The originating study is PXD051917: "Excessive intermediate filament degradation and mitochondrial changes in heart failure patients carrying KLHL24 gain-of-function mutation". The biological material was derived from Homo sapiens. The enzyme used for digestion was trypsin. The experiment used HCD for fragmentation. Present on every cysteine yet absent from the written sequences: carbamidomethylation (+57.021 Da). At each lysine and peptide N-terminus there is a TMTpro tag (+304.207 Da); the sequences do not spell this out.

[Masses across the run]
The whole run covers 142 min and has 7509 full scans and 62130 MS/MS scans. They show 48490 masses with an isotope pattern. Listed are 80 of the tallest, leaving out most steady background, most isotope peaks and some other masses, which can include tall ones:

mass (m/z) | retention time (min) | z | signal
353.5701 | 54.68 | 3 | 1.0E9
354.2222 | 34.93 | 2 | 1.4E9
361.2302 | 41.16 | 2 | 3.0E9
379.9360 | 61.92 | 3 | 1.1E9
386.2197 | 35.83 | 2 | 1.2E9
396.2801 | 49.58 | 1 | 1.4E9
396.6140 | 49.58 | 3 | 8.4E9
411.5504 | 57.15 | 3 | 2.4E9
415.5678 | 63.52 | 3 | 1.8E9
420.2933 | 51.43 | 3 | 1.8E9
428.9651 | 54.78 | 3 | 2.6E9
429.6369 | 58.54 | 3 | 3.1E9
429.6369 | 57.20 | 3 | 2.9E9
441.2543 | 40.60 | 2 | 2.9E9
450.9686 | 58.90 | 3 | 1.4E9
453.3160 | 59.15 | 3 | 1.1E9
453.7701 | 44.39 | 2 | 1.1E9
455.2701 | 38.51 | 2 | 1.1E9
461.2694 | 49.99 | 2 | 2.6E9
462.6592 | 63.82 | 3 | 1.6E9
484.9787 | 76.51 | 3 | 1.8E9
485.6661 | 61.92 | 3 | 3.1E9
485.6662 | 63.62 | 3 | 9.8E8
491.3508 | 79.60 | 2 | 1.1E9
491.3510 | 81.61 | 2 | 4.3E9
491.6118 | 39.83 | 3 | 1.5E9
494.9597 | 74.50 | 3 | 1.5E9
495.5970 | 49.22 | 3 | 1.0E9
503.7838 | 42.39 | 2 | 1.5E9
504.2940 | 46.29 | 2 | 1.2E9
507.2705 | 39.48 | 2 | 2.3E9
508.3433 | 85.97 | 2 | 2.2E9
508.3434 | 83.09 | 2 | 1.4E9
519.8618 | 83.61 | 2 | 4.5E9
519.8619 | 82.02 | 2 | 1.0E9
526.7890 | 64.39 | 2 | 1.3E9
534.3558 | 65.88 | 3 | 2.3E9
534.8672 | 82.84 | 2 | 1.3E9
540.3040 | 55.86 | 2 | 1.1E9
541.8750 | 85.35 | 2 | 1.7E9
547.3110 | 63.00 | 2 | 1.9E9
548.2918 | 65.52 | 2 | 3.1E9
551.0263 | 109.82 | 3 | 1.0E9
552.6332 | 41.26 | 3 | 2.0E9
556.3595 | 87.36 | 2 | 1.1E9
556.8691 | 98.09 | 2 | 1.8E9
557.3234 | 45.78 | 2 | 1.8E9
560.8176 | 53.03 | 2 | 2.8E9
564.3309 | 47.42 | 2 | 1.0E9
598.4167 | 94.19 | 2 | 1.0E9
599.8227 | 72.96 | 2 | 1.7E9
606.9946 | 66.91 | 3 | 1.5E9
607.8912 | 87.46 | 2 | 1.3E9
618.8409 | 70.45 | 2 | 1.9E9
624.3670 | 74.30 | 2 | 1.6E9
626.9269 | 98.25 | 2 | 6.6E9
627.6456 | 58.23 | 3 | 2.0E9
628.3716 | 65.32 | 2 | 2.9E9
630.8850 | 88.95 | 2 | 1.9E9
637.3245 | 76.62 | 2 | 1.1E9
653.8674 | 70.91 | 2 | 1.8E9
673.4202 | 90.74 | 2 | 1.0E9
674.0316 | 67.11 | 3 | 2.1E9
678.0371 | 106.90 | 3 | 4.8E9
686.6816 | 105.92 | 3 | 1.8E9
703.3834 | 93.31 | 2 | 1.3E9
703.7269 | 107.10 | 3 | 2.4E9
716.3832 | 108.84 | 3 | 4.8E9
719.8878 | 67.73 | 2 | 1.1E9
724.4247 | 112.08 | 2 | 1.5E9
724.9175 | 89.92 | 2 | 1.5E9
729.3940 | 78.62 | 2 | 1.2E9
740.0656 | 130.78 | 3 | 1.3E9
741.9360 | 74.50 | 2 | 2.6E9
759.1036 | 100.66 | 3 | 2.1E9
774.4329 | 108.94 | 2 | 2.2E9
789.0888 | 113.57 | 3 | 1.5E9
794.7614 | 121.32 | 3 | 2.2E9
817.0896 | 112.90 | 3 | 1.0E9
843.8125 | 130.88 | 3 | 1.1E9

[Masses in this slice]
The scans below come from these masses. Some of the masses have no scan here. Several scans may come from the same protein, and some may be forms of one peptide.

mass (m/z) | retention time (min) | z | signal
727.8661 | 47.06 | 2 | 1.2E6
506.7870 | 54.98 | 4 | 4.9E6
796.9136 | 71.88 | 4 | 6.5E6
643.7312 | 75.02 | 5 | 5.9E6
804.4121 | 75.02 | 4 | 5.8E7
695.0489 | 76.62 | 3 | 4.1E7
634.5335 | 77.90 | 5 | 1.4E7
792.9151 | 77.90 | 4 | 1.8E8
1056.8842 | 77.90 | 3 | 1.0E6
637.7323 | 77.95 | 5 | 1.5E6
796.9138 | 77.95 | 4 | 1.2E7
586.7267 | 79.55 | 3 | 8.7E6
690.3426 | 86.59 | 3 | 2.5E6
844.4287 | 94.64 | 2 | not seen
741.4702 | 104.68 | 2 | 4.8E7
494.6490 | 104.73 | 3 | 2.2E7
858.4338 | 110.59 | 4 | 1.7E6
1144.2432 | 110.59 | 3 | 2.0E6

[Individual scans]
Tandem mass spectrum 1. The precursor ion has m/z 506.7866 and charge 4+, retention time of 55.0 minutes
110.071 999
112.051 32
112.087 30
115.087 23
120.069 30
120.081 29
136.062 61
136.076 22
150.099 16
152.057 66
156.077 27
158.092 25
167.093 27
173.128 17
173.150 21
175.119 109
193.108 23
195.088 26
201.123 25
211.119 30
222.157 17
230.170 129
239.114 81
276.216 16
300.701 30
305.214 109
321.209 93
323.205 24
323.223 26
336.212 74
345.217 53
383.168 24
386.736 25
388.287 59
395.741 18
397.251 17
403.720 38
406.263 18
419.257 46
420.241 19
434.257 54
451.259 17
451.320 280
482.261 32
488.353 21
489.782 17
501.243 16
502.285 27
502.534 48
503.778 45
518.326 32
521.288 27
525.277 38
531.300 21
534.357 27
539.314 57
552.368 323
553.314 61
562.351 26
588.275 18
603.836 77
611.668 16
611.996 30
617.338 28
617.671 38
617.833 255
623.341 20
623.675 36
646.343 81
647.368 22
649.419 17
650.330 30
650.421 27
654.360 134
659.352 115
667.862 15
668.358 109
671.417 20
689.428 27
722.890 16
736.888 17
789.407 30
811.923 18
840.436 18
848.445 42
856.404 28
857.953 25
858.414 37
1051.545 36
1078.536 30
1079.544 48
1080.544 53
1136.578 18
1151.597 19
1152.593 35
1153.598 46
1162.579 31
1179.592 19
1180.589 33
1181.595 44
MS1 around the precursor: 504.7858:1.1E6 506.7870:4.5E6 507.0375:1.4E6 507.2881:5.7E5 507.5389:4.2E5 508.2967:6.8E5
Peak labels: 451.320: y1; 552.368: y2; 689.428: y3; 345.217: y3^2; 395.741: y4^2; 434.257: b1; 521.288: b2; 650.330: b3; 403.720: b4^2; 503.778: b6^2; 553.314: b7^2; 617.833: b8^2; 668.358: b9^2; 736.888: b10^2; 525.277: b11^3; 534.357: y2-H2O; 671.417: y3-H2O; 336.212: y3-H2O^2; 386.736: y4-H2O^2; 451.259: y5-H2O^2; 789.407: b4-NH3; 659.352: b9-H2O^2; 406.263: a1; 502.285: p-H2O^4; 502.534: p-NH3^4; 173.128: int(VT-CO); 201.123: int(VT); 211.119: int(TH-CO); 239.114: int(TH); 110.071: Imm-H; 112.087: Imm-R-NH3; 305.214: intact tag
Assignment: ESERVTVETHTK
Confidence: very high
Not ruled out: none

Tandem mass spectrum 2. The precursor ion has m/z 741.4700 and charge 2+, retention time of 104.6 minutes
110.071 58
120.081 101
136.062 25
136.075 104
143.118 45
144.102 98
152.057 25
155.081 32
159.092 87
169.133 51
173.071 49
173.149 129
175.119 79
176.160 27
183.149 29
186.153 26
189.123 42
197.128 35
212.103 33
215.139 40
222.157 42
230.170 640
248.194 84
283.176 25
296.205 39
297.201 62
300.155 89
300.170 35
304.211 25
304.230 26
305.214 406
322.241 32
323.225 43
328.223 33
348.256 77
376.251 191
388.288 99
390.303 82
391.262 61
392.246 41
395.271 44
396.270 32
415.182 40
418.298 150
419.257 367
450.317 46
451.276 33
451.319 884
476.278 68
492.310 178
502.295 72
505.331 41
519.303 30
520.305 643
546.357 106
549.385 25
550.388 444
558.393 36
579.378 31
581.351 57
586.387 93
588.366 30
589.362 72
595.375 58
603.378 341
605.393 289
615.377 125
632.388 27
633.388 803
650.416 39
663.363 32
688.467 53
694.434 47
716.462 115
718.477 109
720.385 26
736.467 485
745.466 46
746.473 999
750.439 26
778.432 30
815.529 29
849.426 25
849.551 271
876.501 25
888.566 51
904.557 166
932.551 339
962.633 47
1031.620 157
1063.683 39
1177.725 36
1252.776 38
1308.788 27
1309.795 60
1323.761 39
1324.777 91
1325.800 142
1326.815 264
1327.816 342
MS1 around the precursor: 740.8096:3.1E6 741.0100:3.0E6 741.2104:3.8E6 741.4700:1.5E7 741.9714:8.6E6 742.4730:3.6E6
Peak labels: 451.319: y1; 550.388: y2; 736.467: y3; 849.551: y4; 962.633: y5; 1063.683: y6; 419.257: b1; 520.305: b2; 633.388: b3; 746.473: b4; 932.551: b5; 1031.620: b6; 502.295: b2-H2O; 615.377: b3-H2O; 391.262: a1; 492.310: a2; 605.393: a3; 718.477: a4; 904.557: a5; 197.128: int(TI-H2O); 215.139: int(TI); 300.170: int(LW); 328.223: int(TIL); 159.092: Imm-W; 305.214: intact tag
Assignment: NTILWVK
Confidence: very high
Not ruled out: none

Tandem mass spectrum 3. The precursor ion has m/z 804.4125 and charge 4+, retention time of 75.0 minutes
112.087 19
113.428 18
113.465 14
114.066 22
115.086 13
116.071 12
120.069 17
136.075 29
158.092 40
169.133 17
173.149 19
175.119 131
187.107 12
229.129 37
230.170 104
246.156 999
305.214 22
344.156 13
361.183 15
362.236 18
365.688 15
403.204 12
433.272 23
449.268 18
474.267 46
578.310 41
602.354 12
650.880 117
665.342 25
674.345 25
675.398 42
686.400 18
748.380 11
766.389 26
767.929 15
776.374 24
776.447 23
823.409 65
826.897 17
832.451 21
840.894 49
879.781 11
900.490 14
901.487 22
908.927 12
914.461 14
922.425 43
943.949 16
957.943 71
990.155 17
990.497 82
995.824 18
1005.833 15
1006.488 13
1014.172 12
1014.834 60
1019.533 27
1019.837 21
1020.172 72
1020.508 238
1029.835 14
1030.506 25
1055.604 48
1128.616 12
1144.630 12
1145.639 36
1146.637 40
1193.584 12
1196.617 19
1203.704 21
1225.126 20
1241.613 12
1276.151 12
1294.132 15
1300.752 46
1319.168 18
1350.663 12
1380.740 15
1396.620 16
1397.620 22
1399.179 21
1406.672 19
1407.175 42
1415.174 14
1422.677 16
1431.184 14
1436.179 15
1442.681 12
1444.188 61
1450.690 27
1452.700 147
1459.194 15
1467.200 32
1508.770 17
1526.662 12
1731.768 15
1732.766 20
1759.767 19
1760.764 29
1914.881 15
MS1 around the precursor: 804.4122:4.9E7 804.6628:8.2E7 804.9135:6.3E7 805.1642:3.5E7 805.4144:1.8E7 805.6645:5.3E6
Peak labels: 175.119: y1; 246.156: y2; 361.183: y3; 474.267: y4; 674.345: y6; 1203.704: y8; 602.354: y8^2; 1300.752: y9; 650.880: y9^2; 686.400: y10^2; 767.929: y11^2; 832.451: y12^2; 1196.617: y18^2; 1225.126: y19^2; 1319.168: y21^2; 879.781: y21^3; 362.236: b1; 449.268: b2; 578.310: b3; 665.342: b4; 766.389: b5; 823.409: b6; 1019.533: b8; 776.374: b12^2; 840.894: b13^2; 922.425: b14^2; 1914.881: b15; 957.943: b15^2; 914.461: b20^3; 990.497: b22^3; 1014.172: b23^3; 158.092: y1-NH3; 229.129: y2-NH3; 344.156: y3-NH3; 748.380: b5-H2O; 112.087: Imm-R-NH3; 136.075: Imm-Y; 305.214: intact tag
Assignment: GSESTGPVTCRDEYAPPKAELDAR
Confidence: very high
Not ruled out: none

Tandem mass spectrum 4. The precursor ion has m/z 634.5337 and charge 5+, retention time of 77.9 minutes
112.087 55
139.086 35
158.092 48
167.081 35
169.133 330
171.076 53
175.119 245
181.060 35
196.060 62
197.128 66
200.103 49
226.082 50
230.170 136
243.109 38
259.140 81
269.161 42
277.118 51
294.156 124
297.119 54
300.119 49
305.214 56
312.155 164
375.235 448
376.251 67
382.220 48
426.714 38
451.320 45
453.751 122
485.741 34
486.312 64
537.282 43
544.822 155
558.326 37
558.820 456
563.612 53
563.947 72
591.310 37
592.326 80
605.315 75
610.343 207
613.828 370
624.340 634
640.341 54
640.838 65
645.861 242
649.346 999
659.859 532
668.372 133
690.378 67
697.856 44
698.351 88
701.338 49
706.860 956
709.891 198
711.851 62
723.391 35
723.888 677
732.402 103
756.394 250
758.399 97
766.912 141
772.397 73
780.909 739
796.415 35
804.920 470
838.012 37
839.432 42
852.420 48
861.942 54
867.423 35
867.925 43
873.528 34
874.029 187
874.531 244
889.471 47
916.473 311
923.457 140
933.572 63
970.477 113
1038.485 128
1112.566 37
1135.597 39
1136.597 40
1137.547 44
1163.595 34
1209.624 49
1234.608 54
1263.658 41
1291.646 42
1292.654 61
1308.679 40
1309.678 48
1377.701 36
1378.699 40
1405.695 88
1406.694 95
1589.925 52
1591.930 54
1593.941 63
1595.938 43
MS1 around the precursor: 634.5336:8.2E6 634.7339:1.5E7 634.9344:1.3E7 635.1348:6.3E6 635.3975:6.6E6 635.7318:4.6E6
Peak labels: 175.119: y1; 375.235: y3; 591.310: y5; 690.378: y6; 916.473: y8; 613.828: y11^2; 649.346: y12^2; 706.860: y13^2; 756.394: y14^2; 804.920: y15^2; 861.942: y16^2; 376.251: b1; 592.326: b3; 453.751: b6^2; 558.820: b8^2; 624.340: b9^2; 659.859: b10^2; 723.888: b11^2; 780.909: b12^2; 158.092: y1-NH3; 259.140: y2-NH3; 1112.566: y10-NH3; 1209.624: y11-NH3; 605.315: y11-NH3^2; 640.341: y12-H2O^2; 640.838: y12-NH3^2; 697.856: y13-H2O^2; 698.351: y13-NH3^2; 889.471: b6-NH3; 772.397: b12-NH3^2; 169.133: int(PV-CO); 197.128: int(PV); 200.103: int(AQ); 243.109: int(QN); 312.155: int(PVD); 382.220: int(APGR); 112.087: Imm-R-NH3; 305.214: intact tag
Assignment: ASEASRPIMAQNPVDAPGRPEVTDVTR
Confidence: very high
Not ruled out: none

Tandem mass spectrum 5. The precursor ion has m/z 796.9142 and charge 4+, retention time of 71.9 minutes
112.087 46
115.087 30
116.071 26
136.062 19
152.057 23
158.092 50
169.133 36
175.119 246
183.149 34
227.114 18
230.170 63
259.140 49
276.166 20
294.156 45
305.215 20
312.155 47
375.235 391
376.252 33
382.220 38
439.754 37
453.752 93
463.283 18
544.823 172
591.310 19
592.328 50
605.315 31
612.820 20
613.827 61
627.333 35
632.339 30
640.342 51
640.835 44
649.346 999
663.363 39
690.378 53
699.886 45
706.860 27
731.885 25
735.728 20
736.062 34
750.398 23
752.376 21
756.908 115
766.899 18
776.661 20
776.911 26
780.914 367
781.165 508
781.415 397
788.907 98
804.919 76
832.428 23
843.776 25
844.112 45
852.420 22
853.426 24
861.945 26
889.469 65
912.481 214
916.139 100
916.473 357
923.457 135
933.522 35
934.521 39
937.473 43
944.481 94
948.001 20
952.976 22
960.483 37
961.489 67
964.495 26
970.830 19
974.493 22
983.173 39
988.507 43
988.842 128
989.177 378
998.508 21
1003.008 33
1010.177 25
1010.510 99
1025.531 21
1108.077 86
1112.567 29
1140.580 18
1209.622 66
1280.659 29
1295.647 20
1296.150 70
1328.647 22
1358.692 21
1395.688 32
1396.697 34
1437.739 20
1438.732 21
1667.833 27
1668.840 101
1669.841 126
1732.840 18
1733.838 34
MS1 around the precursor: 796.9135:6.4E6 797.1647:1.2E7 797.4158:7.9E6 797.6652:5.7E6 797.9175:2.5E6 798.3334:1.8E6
Against scan 4, this peptide measures about 16.00 Da heavier. Recurring here: scan 4's y5, y6, y8, y11^2, y12^2, y13^2, y15^2 and y16^2. Shifted by that mass, divided by the ion's charge: that scan's b9^2 to 632.339, b11^2 to 731.885, b12^2 to 788.907.
Peak labels: 175.119: y1; 276.166: y2; 375.235: y3; 591.310: y5; 690.378: y6; 916.473: y8; 613.827: y11^2; 649.346: y12^2; 706.860: y13^2; 804.919: y15^2; 861.945: y16^2; 961.489: y18^2; 376.252: b1; 463.283: b2; 592.328: b3; 663.363: b4; 750.398: b5; 453.752: b6^2; 632.339: b9^2; 731.885: b11^2; 788.907: b12^2; 944.481: b15^2; 832.428: b21^3; 937.473: b24^3; 158.092: y1-NH3; 259.140: y2-NH3; 1112.567: y10-NH3; 1209.622: y11-NH3; 605.315: y11-NH3^2; 1280.659: y12-NH3; 640.342: y12-H2O^2; 640.835: y12-NH3^2; 1395.688: y13-NH3; 853.426: y16-NH3^2; 952.976: y18-NH3^2; 889.469: b6-NH3; 1396.697: b24-H2O^2; 780.914: p-CH4SO^4; 312.155: int(PVD); 382.220: int(APGR); 112.087: Imm-R-NH3; 305.215: intact tag; 781.165: p-CH4SO^4 13C; 781.415: p-CH4SO^4 13C2
Assignment: ASEASRPIM[Oxidation]AQNPVDAPGRPEVTDVTR
Confidence: very high
Not ruled out: none

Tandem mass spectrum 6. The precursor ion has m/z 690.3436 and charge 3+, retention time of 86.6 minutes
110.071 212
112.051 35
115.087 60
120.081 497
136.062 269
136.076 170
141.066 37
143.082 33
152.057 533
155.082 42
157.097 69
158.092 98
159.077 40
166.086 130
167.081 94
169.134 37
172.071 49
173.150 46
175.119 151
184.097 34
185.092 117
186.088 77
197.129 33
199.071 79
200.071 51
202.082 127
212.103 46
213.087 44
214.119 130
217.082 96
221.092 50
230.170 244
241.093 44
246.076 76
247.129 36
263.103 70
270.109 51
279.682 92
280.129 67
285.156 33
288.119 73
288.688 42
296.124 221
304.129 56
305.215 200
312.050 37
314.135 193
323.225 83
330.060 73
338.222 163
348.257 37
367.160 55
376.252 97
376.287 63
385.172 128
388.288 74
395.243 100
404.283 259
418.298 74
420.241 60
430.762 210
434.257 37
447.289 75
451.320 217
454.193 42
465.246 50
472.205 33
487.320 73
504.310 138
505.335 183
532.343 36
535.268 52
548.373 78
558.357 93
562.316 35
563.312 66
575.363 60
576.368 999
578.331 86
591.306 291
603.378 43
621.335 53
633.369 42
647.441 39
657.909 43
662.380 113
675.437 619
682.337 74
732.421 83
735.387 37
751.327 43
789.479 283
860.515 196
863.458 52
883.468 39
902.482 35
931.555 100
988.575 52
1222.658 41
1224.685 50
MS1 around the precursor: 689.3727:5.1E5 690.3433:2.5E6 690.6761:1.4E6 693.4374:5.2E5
Peak labels: 166.086: y1; 280.129: y2; 367.160: y3; 751.327: y7; 404.283: b1; 505.335: b2; 576.368: b3; 675.437: b4; 789.479: b5; 860.515: b6; 931.555: b7; 988.575: b8; 263.103: y2-NH3; 487.320: b2-H2O; 558.357: b3-H2O; 376.287: a1; 548.373: a3; 647.441: a4; 270.109: int(SEA-H2O); 285.156: int(AVN); 288.119: int(SEA); 296.124: int(SEP-H2O); 314.135: int(SEP); 385.172: int(PSEA); 472.205: int(PSEAS); 120.081: Imm-F; 305.215: intact tag
Assignment: VTAVNAAGNSEPSEASNF
Confidence: very high
Not ruled out: none

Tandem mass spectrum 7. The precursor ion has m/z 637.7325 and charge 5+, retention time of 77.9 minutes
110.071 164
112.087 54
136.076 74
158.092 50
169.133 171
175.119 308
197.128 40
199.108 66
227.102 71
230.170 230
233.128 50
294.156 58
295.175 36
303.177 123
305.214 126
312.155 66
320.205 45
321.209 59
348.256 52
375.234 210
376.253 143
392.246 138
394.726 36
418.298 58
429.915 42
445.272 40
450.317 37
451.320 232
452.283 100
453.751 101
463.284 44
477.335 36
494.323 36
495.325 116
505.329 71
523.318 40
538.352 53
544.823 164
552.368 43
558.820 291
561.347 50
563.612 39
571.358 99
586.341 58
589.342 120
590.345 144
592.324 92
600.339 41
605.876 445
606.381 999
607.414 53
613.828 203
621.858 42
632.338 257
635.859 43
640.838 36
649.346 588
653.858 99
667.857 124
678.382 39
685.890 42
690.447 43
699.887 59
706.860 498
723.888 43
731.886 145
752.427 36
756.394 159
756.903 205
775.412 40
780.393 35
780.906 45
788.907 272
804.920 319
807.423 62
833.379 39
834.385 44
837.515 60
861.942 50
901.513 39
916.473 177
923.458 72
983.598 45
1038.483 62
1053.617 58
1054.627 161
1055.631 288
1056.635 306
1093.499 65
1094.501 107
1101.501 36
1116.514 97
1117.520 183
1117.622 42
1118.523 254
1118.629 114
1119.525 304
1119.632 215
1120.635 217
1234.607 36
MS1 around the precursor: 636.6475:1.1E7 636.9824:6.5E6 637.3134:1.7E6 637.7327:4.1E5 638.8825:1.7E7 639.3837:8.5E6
Same neutral mass as scan 5, in a different charge state, but 6 min later. The peaks in common include that scan's y1, y3, y8, y11^2, y12^2, y13^2, y15^2 and y16^2.
Peak labels: 175.119: y1; 375.234: y3; 916.473: y8; 613.828: y11^2; 649.346: y12^2; 706.860: y13^2; 756.394: y14^2; 804.920: y15^2; 861.942: y16^2; 376.253: b1; 463.284: b2; 592.324: b3; 453.751: b6^2; 558.820: b8^2; 632.338: b9^2; 667.857: b10^2; 731.886: b11^2; 788.907: b12^2; 158.092: y1-NH3; 640.838: y12-NH3^2; 445.272: b2-H2O; 780.393: b12-NH3^2; 348.256: a1; 312.155: int(PVD); 112.087: Imm-R-NH3; 305.214: intact tag; 756.903: y14^2 13C
Assignment: ASEASRPIM[Oxidation]AQNPVDAPGRPEVTDVTR
Confidence: very high
Not ruled out: none

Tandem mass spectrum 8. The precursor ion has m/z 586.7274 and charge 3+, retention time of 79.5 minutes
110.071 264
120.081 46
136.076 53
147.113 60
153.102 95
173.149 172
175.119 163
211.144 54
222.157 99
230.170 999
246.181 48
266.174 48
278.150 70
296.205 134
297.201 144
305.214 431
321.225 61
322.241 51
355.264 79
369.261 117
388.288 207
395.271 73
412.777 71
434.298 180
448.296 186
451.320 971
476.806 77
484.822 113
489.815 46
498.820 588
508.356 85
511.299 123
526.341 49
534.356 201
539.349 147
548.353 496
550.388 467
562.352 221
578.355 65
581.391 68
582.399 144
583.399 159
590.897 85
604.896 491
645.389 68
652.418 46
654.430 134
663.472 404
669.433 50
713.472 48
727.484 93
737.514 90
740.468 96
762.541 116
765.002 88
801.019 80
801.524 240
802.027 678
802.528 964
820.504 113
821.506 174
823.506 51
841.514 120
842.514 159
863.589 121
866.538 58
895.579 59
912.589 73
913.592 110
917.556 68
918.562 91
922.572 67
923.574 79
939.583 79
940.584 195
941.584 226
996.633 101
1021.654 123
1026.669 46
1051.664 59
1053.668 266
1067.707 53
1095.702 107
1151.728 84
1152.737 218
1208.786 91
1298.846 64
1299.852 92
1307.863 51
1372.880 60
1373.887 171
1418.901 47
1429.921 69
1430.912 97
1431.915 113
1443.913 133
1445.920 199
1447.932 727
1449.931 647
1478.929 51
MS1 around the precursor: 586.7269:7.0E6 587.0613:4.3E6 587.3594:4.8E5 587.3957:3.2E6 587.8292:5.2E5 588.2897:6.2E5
Peak labels: 451.320: y1; 550.388: y2; 663.472: y3; 762.541: y4; 863.589: y5; 1021.654: y7; 737.514: b1; 369.261: b1^2; 412.777: b2^2; 895.579: b3; 448.296: b3^2; 996.633: b4; 498.820: b4^2; 1095.702: b5; 548.353: b5^2; 1208.786: b6; 604.896: b6^2; 1307.863: b7; 654.430: b7^2; 489.815: b4-H2O^2; 539.349: b5-H2O^2; 1067.707: a5; 305.214: intact tag
Assignment: KSATVLVK
Confidence: very high
Not ruled out: none

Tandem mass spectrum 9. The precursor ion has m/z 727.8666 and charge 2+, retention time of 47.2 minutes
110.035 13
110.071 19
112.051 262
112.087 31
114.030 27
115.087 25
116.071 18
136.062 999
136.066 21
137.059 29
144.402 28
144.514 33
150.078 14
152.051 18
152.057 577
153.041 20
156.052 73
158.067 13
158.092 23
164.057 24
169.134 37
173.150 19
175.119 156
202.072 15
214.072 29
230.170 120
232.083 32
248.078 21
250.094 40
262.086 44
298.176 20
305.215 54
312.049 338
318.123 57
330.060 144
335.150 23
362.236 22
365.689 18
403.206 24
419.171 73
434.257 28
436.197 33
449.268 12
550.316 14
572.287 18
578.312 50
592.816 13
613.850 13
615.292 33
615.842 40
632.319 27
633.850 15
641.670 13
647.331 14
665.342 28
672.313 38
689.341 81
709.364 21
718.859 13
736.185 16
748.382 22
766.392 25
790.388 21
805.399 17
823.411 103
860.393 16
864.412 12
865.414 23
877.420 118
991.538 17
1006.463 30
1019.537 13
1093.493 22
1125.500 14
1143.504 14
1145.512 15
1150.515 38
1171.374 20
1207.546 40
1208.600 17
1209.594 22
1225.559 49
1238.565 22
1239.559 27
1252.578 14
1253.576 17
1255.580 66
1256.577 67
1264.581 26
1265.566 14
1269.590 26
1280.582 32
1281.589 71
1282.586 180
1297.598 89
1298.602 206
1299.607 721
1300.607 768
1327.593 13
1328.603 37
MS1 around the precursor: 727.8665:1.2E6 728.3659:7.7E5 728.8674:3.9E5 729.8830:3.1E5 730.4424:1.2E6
Compared with scan 3, this peptide measures about 1759.90 Da lighter. The peaks in common include scan 3's b1, b2, b3, b4, b5, b6, b8 and y1.
Peak labels: 175.119: y1; 335.150: y2; 436.197: y3; 632.319: y5; 689.341: y6; 790.388: y7; 877.420: y8; 1006.463: y9; 1093.493: y10; 362.236: b1; 449.268: b2; 578.312: b3; 665.342: b4; 766.392: b5; 823.411: b6; 1019.537: b8; 158.092: y1-NH3; 318.123: y2-NH3; 419.171: y3-NH3; 615.292: y5-NH3; 672.313: y6-NH3; 860.393: y8-NH3; 647.331: b4-H2O; 748.382: b5-H2O; 805.399: b6-H2O; 550.316: a3; 991.538: a8; 718.859: p-H2O^2; 112.087: Imm-R-NH3; 305.215: intact tag
Assignment: GSESTGPVTCR
Confidence: very high
Not ruled out: none

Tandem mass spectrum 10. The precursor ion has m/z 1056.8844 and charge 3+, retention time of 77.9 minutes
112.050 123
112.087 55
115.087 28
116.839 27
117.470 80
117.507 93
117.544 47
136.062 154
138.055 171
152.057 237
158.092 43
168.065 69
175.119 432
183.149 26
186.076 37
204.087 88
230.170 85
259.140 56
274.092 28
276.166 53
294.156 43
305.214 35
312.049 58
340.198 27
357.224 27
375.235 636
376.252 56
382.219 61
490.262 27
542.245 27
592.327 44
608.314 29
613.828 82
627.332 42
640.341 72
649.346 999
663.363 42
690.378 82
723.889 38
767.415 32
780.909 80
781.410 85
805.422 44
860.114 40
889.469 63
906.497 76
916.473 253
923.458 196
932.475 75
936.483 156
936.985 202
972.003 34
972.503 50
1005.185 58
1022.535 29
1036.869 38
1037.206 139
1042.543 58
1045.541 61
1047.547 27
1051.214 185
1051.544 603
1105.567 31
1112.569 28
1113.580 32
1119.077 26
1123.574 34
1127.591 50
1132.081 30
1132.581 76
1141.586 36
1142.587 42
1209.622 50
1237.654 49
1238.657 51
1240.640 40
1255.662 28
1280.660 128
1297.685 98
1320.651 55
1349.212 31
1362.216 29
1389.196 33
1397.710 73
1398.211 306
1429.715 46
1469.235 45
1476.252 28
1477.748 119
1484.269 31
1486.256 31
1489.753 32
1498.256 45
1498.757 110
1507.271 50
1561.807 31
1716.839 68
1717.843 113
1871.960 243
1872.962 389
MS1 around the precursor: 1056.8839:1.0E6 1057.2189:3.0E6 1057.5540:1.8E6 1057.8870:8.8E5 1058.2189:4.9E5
The same neutral mass as scan 4, at another charge and at about the same time. Shared peaks include that scan's b11^2, b12^2, y1, y3, y6, y8, y11^2 and y12^2.
Peak labels: 175.119: y1; 276.166: y2; 375.235: y3; 490.262: y4; 690.378: y6; 916.473: y8; 613.828: y11^2; 1297.685: y12; 649.346: y12^2; 1132.081: y21^2; 376.252: b1; 592.327: b3; 663.363: b4; 906.497: b6; 723.889: b11^2; 780.909: b12^2; 1871.960: b15; 936.483: b15^2; 972.003: b16^2; 1397.710: b24^2; 158.092: y1-NH3; 259.140: y2-NH3; 357.224: y3-H2O; 1112.569: y10-NH3; 1209.622: y11-NH3; 1280.660: y12-NH3; 640.341: y12-H2O^2; 1123.574: y21-NH3^2; 889.469: b6-NH3; 1389.196: b24-NH3^2; 1051.214: p-NH3^3; 382.219: int(APGR); 542.245: int(PEVTD); 112.087: Imm-R-NH3; 305.214: intact tag; 781.410: b12^2 13C; 936.985: b15^2 13C; 972.503: b16^2 13C; 1051.544: p-NH3^3 13C; 1113.580: y10-NH3 13C; 1132.581: y21^2 13C; 1872.962: b15 13C
Assignment: ASEASRPIMAQNPVDAPGRPEVTDVTR
Confidence: very high
Not ruled out: none

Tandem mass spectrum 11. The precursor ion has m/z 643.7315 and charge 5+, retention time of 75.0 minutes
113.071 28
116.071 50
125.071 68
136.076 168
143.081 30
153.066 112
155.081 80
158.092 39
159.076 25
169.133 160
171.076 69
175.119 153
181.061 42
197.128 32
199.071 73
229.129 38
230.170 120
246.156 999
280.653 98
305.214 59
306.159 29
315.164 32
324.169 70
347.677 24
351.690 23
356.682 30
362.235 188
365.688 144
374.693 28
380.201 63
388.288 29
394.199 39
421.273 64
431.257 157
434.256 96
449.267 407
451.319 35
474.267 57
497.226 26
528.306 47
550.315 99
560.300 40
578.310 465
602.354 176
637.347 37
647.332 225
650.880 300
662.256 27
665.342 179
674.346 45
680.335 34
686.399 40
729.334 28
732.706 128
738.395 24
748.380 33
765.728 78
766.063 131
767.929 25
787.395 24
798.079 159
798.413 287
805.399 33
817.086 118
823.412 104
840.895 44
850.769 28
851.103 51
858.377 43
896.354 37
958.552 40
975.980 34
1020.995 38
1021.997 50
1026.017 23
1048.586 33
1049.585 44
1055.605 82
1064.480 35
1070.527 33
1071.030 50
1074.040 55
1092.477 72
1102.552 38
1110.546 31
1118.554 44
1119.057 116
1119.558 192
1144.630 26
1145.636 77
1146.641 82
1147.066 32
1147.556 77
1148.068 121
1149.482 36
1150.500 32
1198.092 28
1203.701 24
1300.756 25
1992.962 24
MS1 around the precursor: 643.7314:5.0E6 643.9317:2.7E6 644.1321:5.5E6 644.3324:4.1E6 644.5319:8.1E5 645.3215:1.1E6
Same neutral mass as scan 3, in a different charge state and at about the same time. Shared peaks include that scan's y4, y6, y8, y8^2, y9, y9^2, y10^2 and y11^2.
Peak labels: 175.119: y1; 246.156: y2; 474.267: y4; 674.346: y6; 1203.701: y8; 602.354: y8^2; 1300.756: y9; 650.880: y9^2; 434.256: y9^3; 686.399: y10^2; 767.929: y11^2; 732.706: y16^3; 765.728: y17^3; 798.079: y18^3; 817.086: y19^3; 850.769: y20^3; 362.235: b1; 449.267: b2; 578.310: b3; 665.342: b4; 823.412: b6; 840.895: b13^2; 158.092: y1-NH3; 229.129: y2-NH3; 431.257: b2-H2O; 560.300: b3-H2O; 647.332: b4-H2O; 748.380: b5-H2O; 805.399: b6-H2O; 421.273: a2; 550.315: a3; 637.347: a4; 155.081: int(GP); 159.076: int(TG); 169.133: int(PV-CO); 197.128: int(PV); 729.334: int(PVTCRD); 958.552: int(PKAELD); 136.076: Imm-Y; 305.214: intact tag; 766.063: y17^3 13C; 798.413: y18^3 13C; 851.103: y20^3 13C
Assignment: GSESTGPVTCRDEYAPPKAELDAR
Confidence: very high
Not ruled out: none

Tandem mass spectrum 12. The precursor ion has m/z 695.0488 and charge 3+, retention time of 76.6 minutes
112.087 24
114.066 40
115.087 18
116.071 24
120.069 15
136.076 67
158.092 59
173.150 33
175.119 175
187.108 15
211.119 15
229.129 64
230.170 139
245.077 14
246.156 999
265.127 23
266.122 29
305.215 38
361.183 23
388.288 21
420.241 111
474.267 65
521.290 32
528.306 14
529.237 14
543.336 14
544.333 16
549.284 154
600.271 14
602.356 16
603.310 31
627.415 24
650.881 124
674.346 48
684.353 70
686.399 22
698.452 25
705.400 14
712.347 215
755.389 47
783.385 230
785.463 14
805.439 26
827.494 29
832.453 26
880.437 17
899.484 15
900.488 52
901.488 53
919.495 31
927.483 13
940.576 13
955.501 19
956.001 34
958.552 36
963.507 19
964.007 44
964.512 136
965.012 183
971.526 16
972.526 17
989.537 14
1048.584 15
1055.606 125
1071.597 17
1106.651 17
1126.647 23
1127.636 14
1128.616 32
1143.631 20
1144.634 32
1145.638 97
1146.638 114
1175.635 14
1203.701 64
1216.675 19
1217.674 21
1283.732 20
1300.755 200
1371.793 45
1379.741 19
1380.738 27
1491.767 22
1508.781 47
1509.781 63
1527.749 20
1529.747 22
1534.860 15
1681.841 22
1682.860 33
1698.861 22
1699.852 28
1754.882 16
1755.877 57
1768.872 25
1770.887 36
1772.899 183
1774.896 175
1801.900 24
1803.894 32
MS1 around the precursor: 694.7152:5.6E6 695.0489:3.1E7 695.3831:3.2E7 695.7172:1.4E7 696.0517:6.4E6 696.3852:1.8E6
Relative to scan 3, this peptide measures about 1131.50 Da lighter. The peaks in common include that scan's y4, y6, y8, y8^2, y9, y9^2, y10^2 and y12^2. Shifted by that mass: that scan's b15 to 783.385 (b4 here).
Peak labels: 175.119: y1; 246.156: y2; 361.183: y3; 474.267: y4; 603.310: y5; 674.346: y6; 1106.651: y7; 1203.701: y8; 602.356: y8^2; 1300.755: y9; 650.881: y9^2; 1371.793: y10; 686.399: y10^2; 1534.860: y11; 832.453: y12^2; 420.241: b1; 549.284: b2; 712.347: b3; 783.385: b4; 880.437: b5; 705.400: b7^2; 805.439: b9^2; 919.495: b11^2; 158.092: y1-NH3; 229.129: y2-NH3; 1283.732: y9-NH3; 521.290: a2; 684.353: a3; 755.389: a4; 627.415: int(PPK); 698.452: int(APPK); 827.494: int(PPKAE); 940.576: int(PPKAEL); 958.552: int(PKAELD); 112.087: Imm-R-NH3; 136.076: Imm-Y; 305.215: intact tag
Assignment: DEYAPPKAELDAR
Confidence: very high
Not ruled out: none

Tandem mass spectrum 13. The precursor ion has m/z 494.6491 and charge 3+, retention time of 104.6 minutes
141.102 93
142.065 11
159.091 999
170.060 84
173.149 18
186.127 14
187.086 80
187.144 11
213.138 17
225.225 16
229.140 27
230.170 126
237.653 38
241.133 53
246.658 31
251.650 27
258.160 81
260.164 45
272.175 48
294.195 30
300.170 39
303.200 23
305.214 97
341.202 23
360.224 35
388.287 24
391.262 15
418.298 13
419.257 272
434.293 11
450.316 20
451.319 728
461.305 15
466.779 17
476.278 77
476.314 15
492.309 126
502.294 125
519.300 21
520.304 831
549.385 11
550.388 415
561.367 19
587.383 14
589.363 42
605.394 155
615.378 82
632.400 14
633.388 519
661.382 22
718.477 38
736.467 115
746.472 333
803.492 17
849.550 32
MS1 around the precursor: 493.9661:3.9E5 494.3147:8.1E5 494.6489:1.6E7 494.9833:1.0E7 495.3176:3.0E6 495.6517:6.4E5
The same neutral mass as scan 2, at another charge and at about the same time. The peaks in common include scan 2's b1, b2, b3, b4, y1, y2, y3 and y4.
Peak labels: 451.319: y1; 550.388: y2; 736.467: y3; 849.550: y4; 419.257: b1; 520.304: b2; 633.388: b3; 746.472: b4; 434.293: y1-NH3; 360.224: y3-NH3^2; 502.294: b2-H2O; 615.378: b3-H2O; 391.262: a1; 492.309: a2; 605.394: a3; 718.477: a4; 272.175: int(LW-CO); 300.170: int(LW); 159.091: Imm-W; 305.214: intact tag
Assignment: NTILWVK
Confidence: very high
Not ruled out: none

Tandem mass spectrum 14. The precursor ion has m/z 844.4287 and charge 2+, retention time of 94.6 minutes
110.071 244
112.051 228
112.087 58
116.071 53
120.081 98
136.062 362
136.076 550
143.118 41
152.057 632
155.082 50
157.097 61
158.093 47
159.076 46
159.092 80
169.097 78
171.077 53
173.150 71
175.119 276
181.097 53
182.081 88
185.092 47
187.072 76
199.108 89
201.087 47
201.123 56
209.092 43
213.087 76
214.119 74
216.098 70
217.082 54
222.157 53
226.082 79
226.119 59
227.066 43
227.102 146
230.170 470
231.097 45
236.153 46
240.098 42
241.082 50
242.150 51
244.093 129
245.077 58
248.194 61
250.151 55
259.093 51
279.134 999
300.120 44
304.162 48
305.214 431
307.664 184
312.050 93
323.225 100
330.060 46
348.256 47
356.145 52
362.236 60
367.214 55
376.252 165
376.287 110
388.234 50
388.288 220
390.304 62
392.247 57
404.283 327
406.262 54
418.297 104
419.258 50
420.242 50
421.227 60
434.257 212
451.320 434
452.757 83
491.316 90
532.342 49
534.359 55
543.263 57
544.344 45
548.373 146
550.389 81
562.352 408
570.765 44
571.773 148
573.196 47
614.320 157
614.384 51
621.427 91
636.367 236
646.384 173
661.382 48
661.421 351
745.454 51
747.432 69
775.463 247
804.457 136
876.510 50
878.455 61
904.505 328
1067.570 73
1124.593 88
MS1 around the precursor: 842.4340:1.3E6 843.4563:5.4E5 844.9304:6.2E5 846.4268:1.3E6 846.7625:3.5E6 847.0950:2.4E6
Peak labels: 182.081: y1; 279.134: y2; 404.283: b1; 491.316: b2; 562.352: b3; 661.421: b4; 775.463: b5; 904.505: b6; 1067.570: b7; 1124.593: b8; 544.344: b3-H2O; 376.287: a1; 534.359: a3; 876.510: a6; 214.119: int(GVG); 136.076: Imm-Y; 305.214: intact tag
Assignment: VSAVNEYGVGEPY
Confidence: very high
Not ruled out: none

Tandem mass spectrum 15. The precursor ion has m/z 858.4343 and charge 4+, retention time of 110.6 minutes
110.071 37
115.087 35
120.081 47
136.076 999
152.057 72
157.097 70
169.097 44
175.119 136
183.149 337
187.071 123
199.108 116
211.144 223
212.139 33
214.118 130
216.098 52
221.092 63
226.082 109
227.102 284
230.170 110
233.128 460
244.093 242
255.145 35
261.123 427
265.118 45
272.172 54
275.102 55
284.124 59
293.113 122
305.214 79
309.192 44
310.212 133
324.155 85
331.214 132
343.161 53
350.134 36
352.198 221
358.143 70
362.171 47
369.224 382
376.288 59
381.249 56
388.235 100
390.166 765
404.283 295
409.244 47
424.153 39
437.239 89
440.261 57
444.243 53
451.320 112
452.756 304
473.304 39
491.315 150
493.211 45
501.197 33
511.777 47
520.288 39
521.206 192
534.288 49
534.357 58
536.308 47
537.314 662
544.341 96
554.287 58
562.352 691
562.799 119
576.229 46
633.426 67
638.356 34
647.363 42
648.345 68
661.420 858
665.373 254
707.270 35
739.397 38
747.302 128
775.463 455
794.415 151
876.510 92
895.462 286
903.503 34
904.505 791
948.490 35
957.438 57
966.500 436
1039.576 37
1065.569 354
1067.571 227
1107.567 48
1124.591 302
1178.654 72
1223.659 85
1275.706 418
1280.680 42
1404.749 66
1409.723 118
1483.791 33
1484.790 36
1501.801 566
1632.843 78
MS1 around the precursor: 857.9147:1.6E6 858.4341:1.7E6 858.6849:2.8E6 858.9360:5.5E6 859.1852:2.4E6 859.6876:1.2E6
Against scan 14, the neutral mass is about 1742.87 Da heavier. Recurring here: that scan's b1, b2, b3, b4, b5, b6, b7 and b8.
Peak labels: 175.119: y1; 272.172: y2; 369.224: y3; 440.261: y4; 537.314: y5; 665.373: y6; 794.415: y7; 895.462: y8; 966.500: y9; 1065.569: y10; 1178.654: y11; 1275.706: y12; 638.356: y12^2; 1404.749: y13; 1501.801: y14; 1632.843: y15; 404.283: b1; 491.315: b2; 562.352: b3; 661.420: b4; 775.463: b5; 904.505: b6; 1067.571: b7; 1124.591: b8; 1223.659: b9; 1280.680: b10; 1409.723: b11; 255.145: y2-NH3; 352.198: y3-NH3; 520.288: y5-NH3; 648.345: y6-NH3; 948.490: y9-H2O; 1483.791: y14-H2O; 473.304: b2-H2O; 544.341: b3-H2O; 1107.567: b8-NH3; 376.288: a1; 534.357: a3; 633.426: a4; 876.510: a6; 1039.576: a7; 157.097: int(GV); 169.097: int(PA); 183.149: int(PI-CO); 187.071: int(GE); 199.108: int(EP-CO); 211.144: int(PI); 214.118: int(VN); 216.098: int(NE-CO); 221.092: int(YG); 226.082: int(NE-H2O); 227.102: int(EP); 233.128: int(PY-CO); 244.093: int(NE); 261.123: int(PY); 265.118: int(EY-CO); 275.102: int(EY-H2O); 284.124: int(GEP); 293.113: int(EY); 310.212: int(PIV); 324.155: int(PEP); 343.161: int(VNE); 350.134: int(EYG); 358.143: int(EMP); 381.249: int(PIVA); 390.166: int(EPY); 424.153: int(YEM); 437.239: int(PEPI); 521.206: int(PYEM); 536.308: int(PEPIV); 747.302: int(PYEMPE); 136.076: Imm-Y; 305.214: intact tag; 1484.790: y14-H2O 13C
Assignment: VSAVNEYGVGEPYEMPEPIVATEQPAPPR
Confidence: very high
Not ruled out: none

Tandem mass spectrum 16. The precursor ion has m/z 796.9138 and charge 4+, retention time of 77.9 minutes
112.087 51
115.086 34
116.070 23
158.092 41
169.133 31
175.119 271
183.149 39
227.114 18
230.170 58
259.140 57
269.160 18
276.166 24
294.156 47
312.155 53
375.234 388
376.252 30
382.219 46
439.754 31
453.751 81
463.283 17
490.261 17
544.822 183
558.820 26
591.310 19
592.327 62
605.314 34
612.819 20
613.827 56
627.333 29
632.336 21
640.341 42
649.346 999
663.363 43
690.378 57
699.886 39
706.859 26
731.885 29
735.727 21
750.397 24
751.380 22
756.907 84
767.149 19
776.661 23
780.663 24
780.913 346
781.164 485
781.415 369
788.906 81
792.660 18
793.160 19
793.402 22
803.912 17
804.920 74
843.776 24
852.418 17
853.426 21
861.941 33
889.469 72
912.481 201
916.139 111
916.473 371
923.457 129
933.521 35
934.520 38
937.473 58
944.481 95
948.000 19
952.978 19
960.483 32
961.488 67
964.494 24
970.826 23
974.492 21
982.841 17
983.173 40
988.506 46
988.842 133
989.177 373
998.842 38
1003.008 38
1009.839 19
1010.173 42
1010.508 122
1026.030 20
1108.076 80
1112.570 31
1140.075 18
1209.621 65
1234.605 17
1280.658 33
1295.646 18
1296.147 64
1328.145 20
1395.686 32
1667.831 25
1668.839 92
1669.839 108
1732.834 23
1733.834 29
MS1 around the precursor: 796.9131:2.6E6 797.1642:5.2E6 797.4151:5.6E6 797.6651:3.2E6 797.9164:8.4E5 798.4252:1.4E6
Same neutral mass as scan 7, at another charge and at about the same time. The peaks in common include that scan's y1, y3, y8, y11^2, y12^2, y13^2, y15^2 and y16^2.
Peak labels: 175.119: y1; 276.166: y2; 375.234: y3; 490.261: y4; 591.310: y5; 690.378: y6; 916.473: y8; 613.827: y11^2; 649.346: y12^2; 706.859: y13^2; 804.920: y15^2; 861.941: y16^2; 961.488: y18^2; 1140.075: y21^2; 376.252: b1; 463.283: b2; 592.327: b3; 663.363: b4; 750.397: b5; 453.751: b6^2; 558.820: b8^2; 632.336: b9^2; 731.885: b11^2; 788.906: b12^2; 944.481: b15^2; 937.473: b24^3; 158.092: y1-NH3; 259.140: y2-NH3; 1112.570: y10-NH3; 1209.621: y11-NH3; 605.314: y11-NH3^2; 1280.658: y12-NH3; 640.341: y12-H2O^2; 1395.686: y13-NH3; 853.426: y16-NH3^2; 952.978: y18-NH3^2; 1108.076: y21-CH4SO^2; 889.469: b6-NH3; 780.913: p-CH4SO^4; 792.660: p-NH3^4; 312.155: int(PVD); 382.219: int(APGR); 112.087: Imm-R-NH3; 781.164: p-CH4SO^4 13C; 781.415: p-CH4SO^4 13C2
Assignment: ASEASRPIM[Oxidation]AQNPVDAPGRPEVTDVTR
Confidence: very high
Not ruled out: none

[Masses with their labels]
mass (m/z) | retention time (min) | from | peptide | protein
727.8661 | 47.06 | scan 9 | GSESTGPVTCR | TTN
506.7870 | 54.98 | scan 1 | ESERVTVETHTK | TTN
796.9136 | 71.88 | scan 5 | ASEASRPIM[Oxidation]AQNPVDAPGRPEVTDVTR | TTN
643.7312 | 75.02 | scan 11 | GSESTGPVTCRDEYAPPKAELDAR | TTN
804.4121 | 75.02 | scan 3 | GSESTGPVTCRDEYAPPKAELDAR | TTN
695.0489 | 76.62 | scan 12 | DEYAPPKAELDAR | TTN
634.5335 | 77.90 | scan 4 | ASEASRPIMAQNPVDAPGRPEVTDVTR | TTN
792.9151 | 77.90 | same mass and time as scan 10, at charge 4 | ASEASRPIMAQNPVDAPGRPEVTDVTR | TTN
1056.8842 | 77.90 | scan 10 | ASEASRPIMAQNPVDAPGRPEVTDVTR | TTN
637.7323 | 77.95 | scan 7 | ASEASRPIM[Oxidation]AQNPVDAPGRPEVTDVTR | TTN
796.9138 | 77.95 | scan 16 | ASEASRPIM[Oxidation]AQNPVDAPGRPEVTDVTR | TTN
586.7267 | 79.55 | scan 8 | KSATVLVK | TTN
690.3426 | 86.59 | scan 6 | VTAVNAAGNSEPSEASNF | TTN
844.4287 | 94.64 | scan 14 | VSAVNEYGVGEPY | TTN
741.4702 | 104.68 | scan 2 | NTILWVK | TTN
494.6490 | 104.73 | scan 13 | NTILWVK | TTN
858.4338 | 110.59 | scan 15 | VSAVNEYGVGEPYEMPEPIVATEQPAPPR | TTN
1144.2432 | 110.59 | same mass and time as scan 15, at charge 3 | VSAVNEYGVGEPYEMPEPIVATEQPAPPR | TTN

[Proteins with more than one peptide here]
- Scans 1, 2, 3, 4, 5, 6, 7, 8, 9, 10, 11, 12, 13, 14, 15 and 16: 10 peptides of Titin (TTN, Q8WZ42). These scans cover residues 29449-29477, 29810-29816, 29853-29879, 29955-29978, 30242-30259, 30453-30460 and 30708-30719 of its 34350 residues.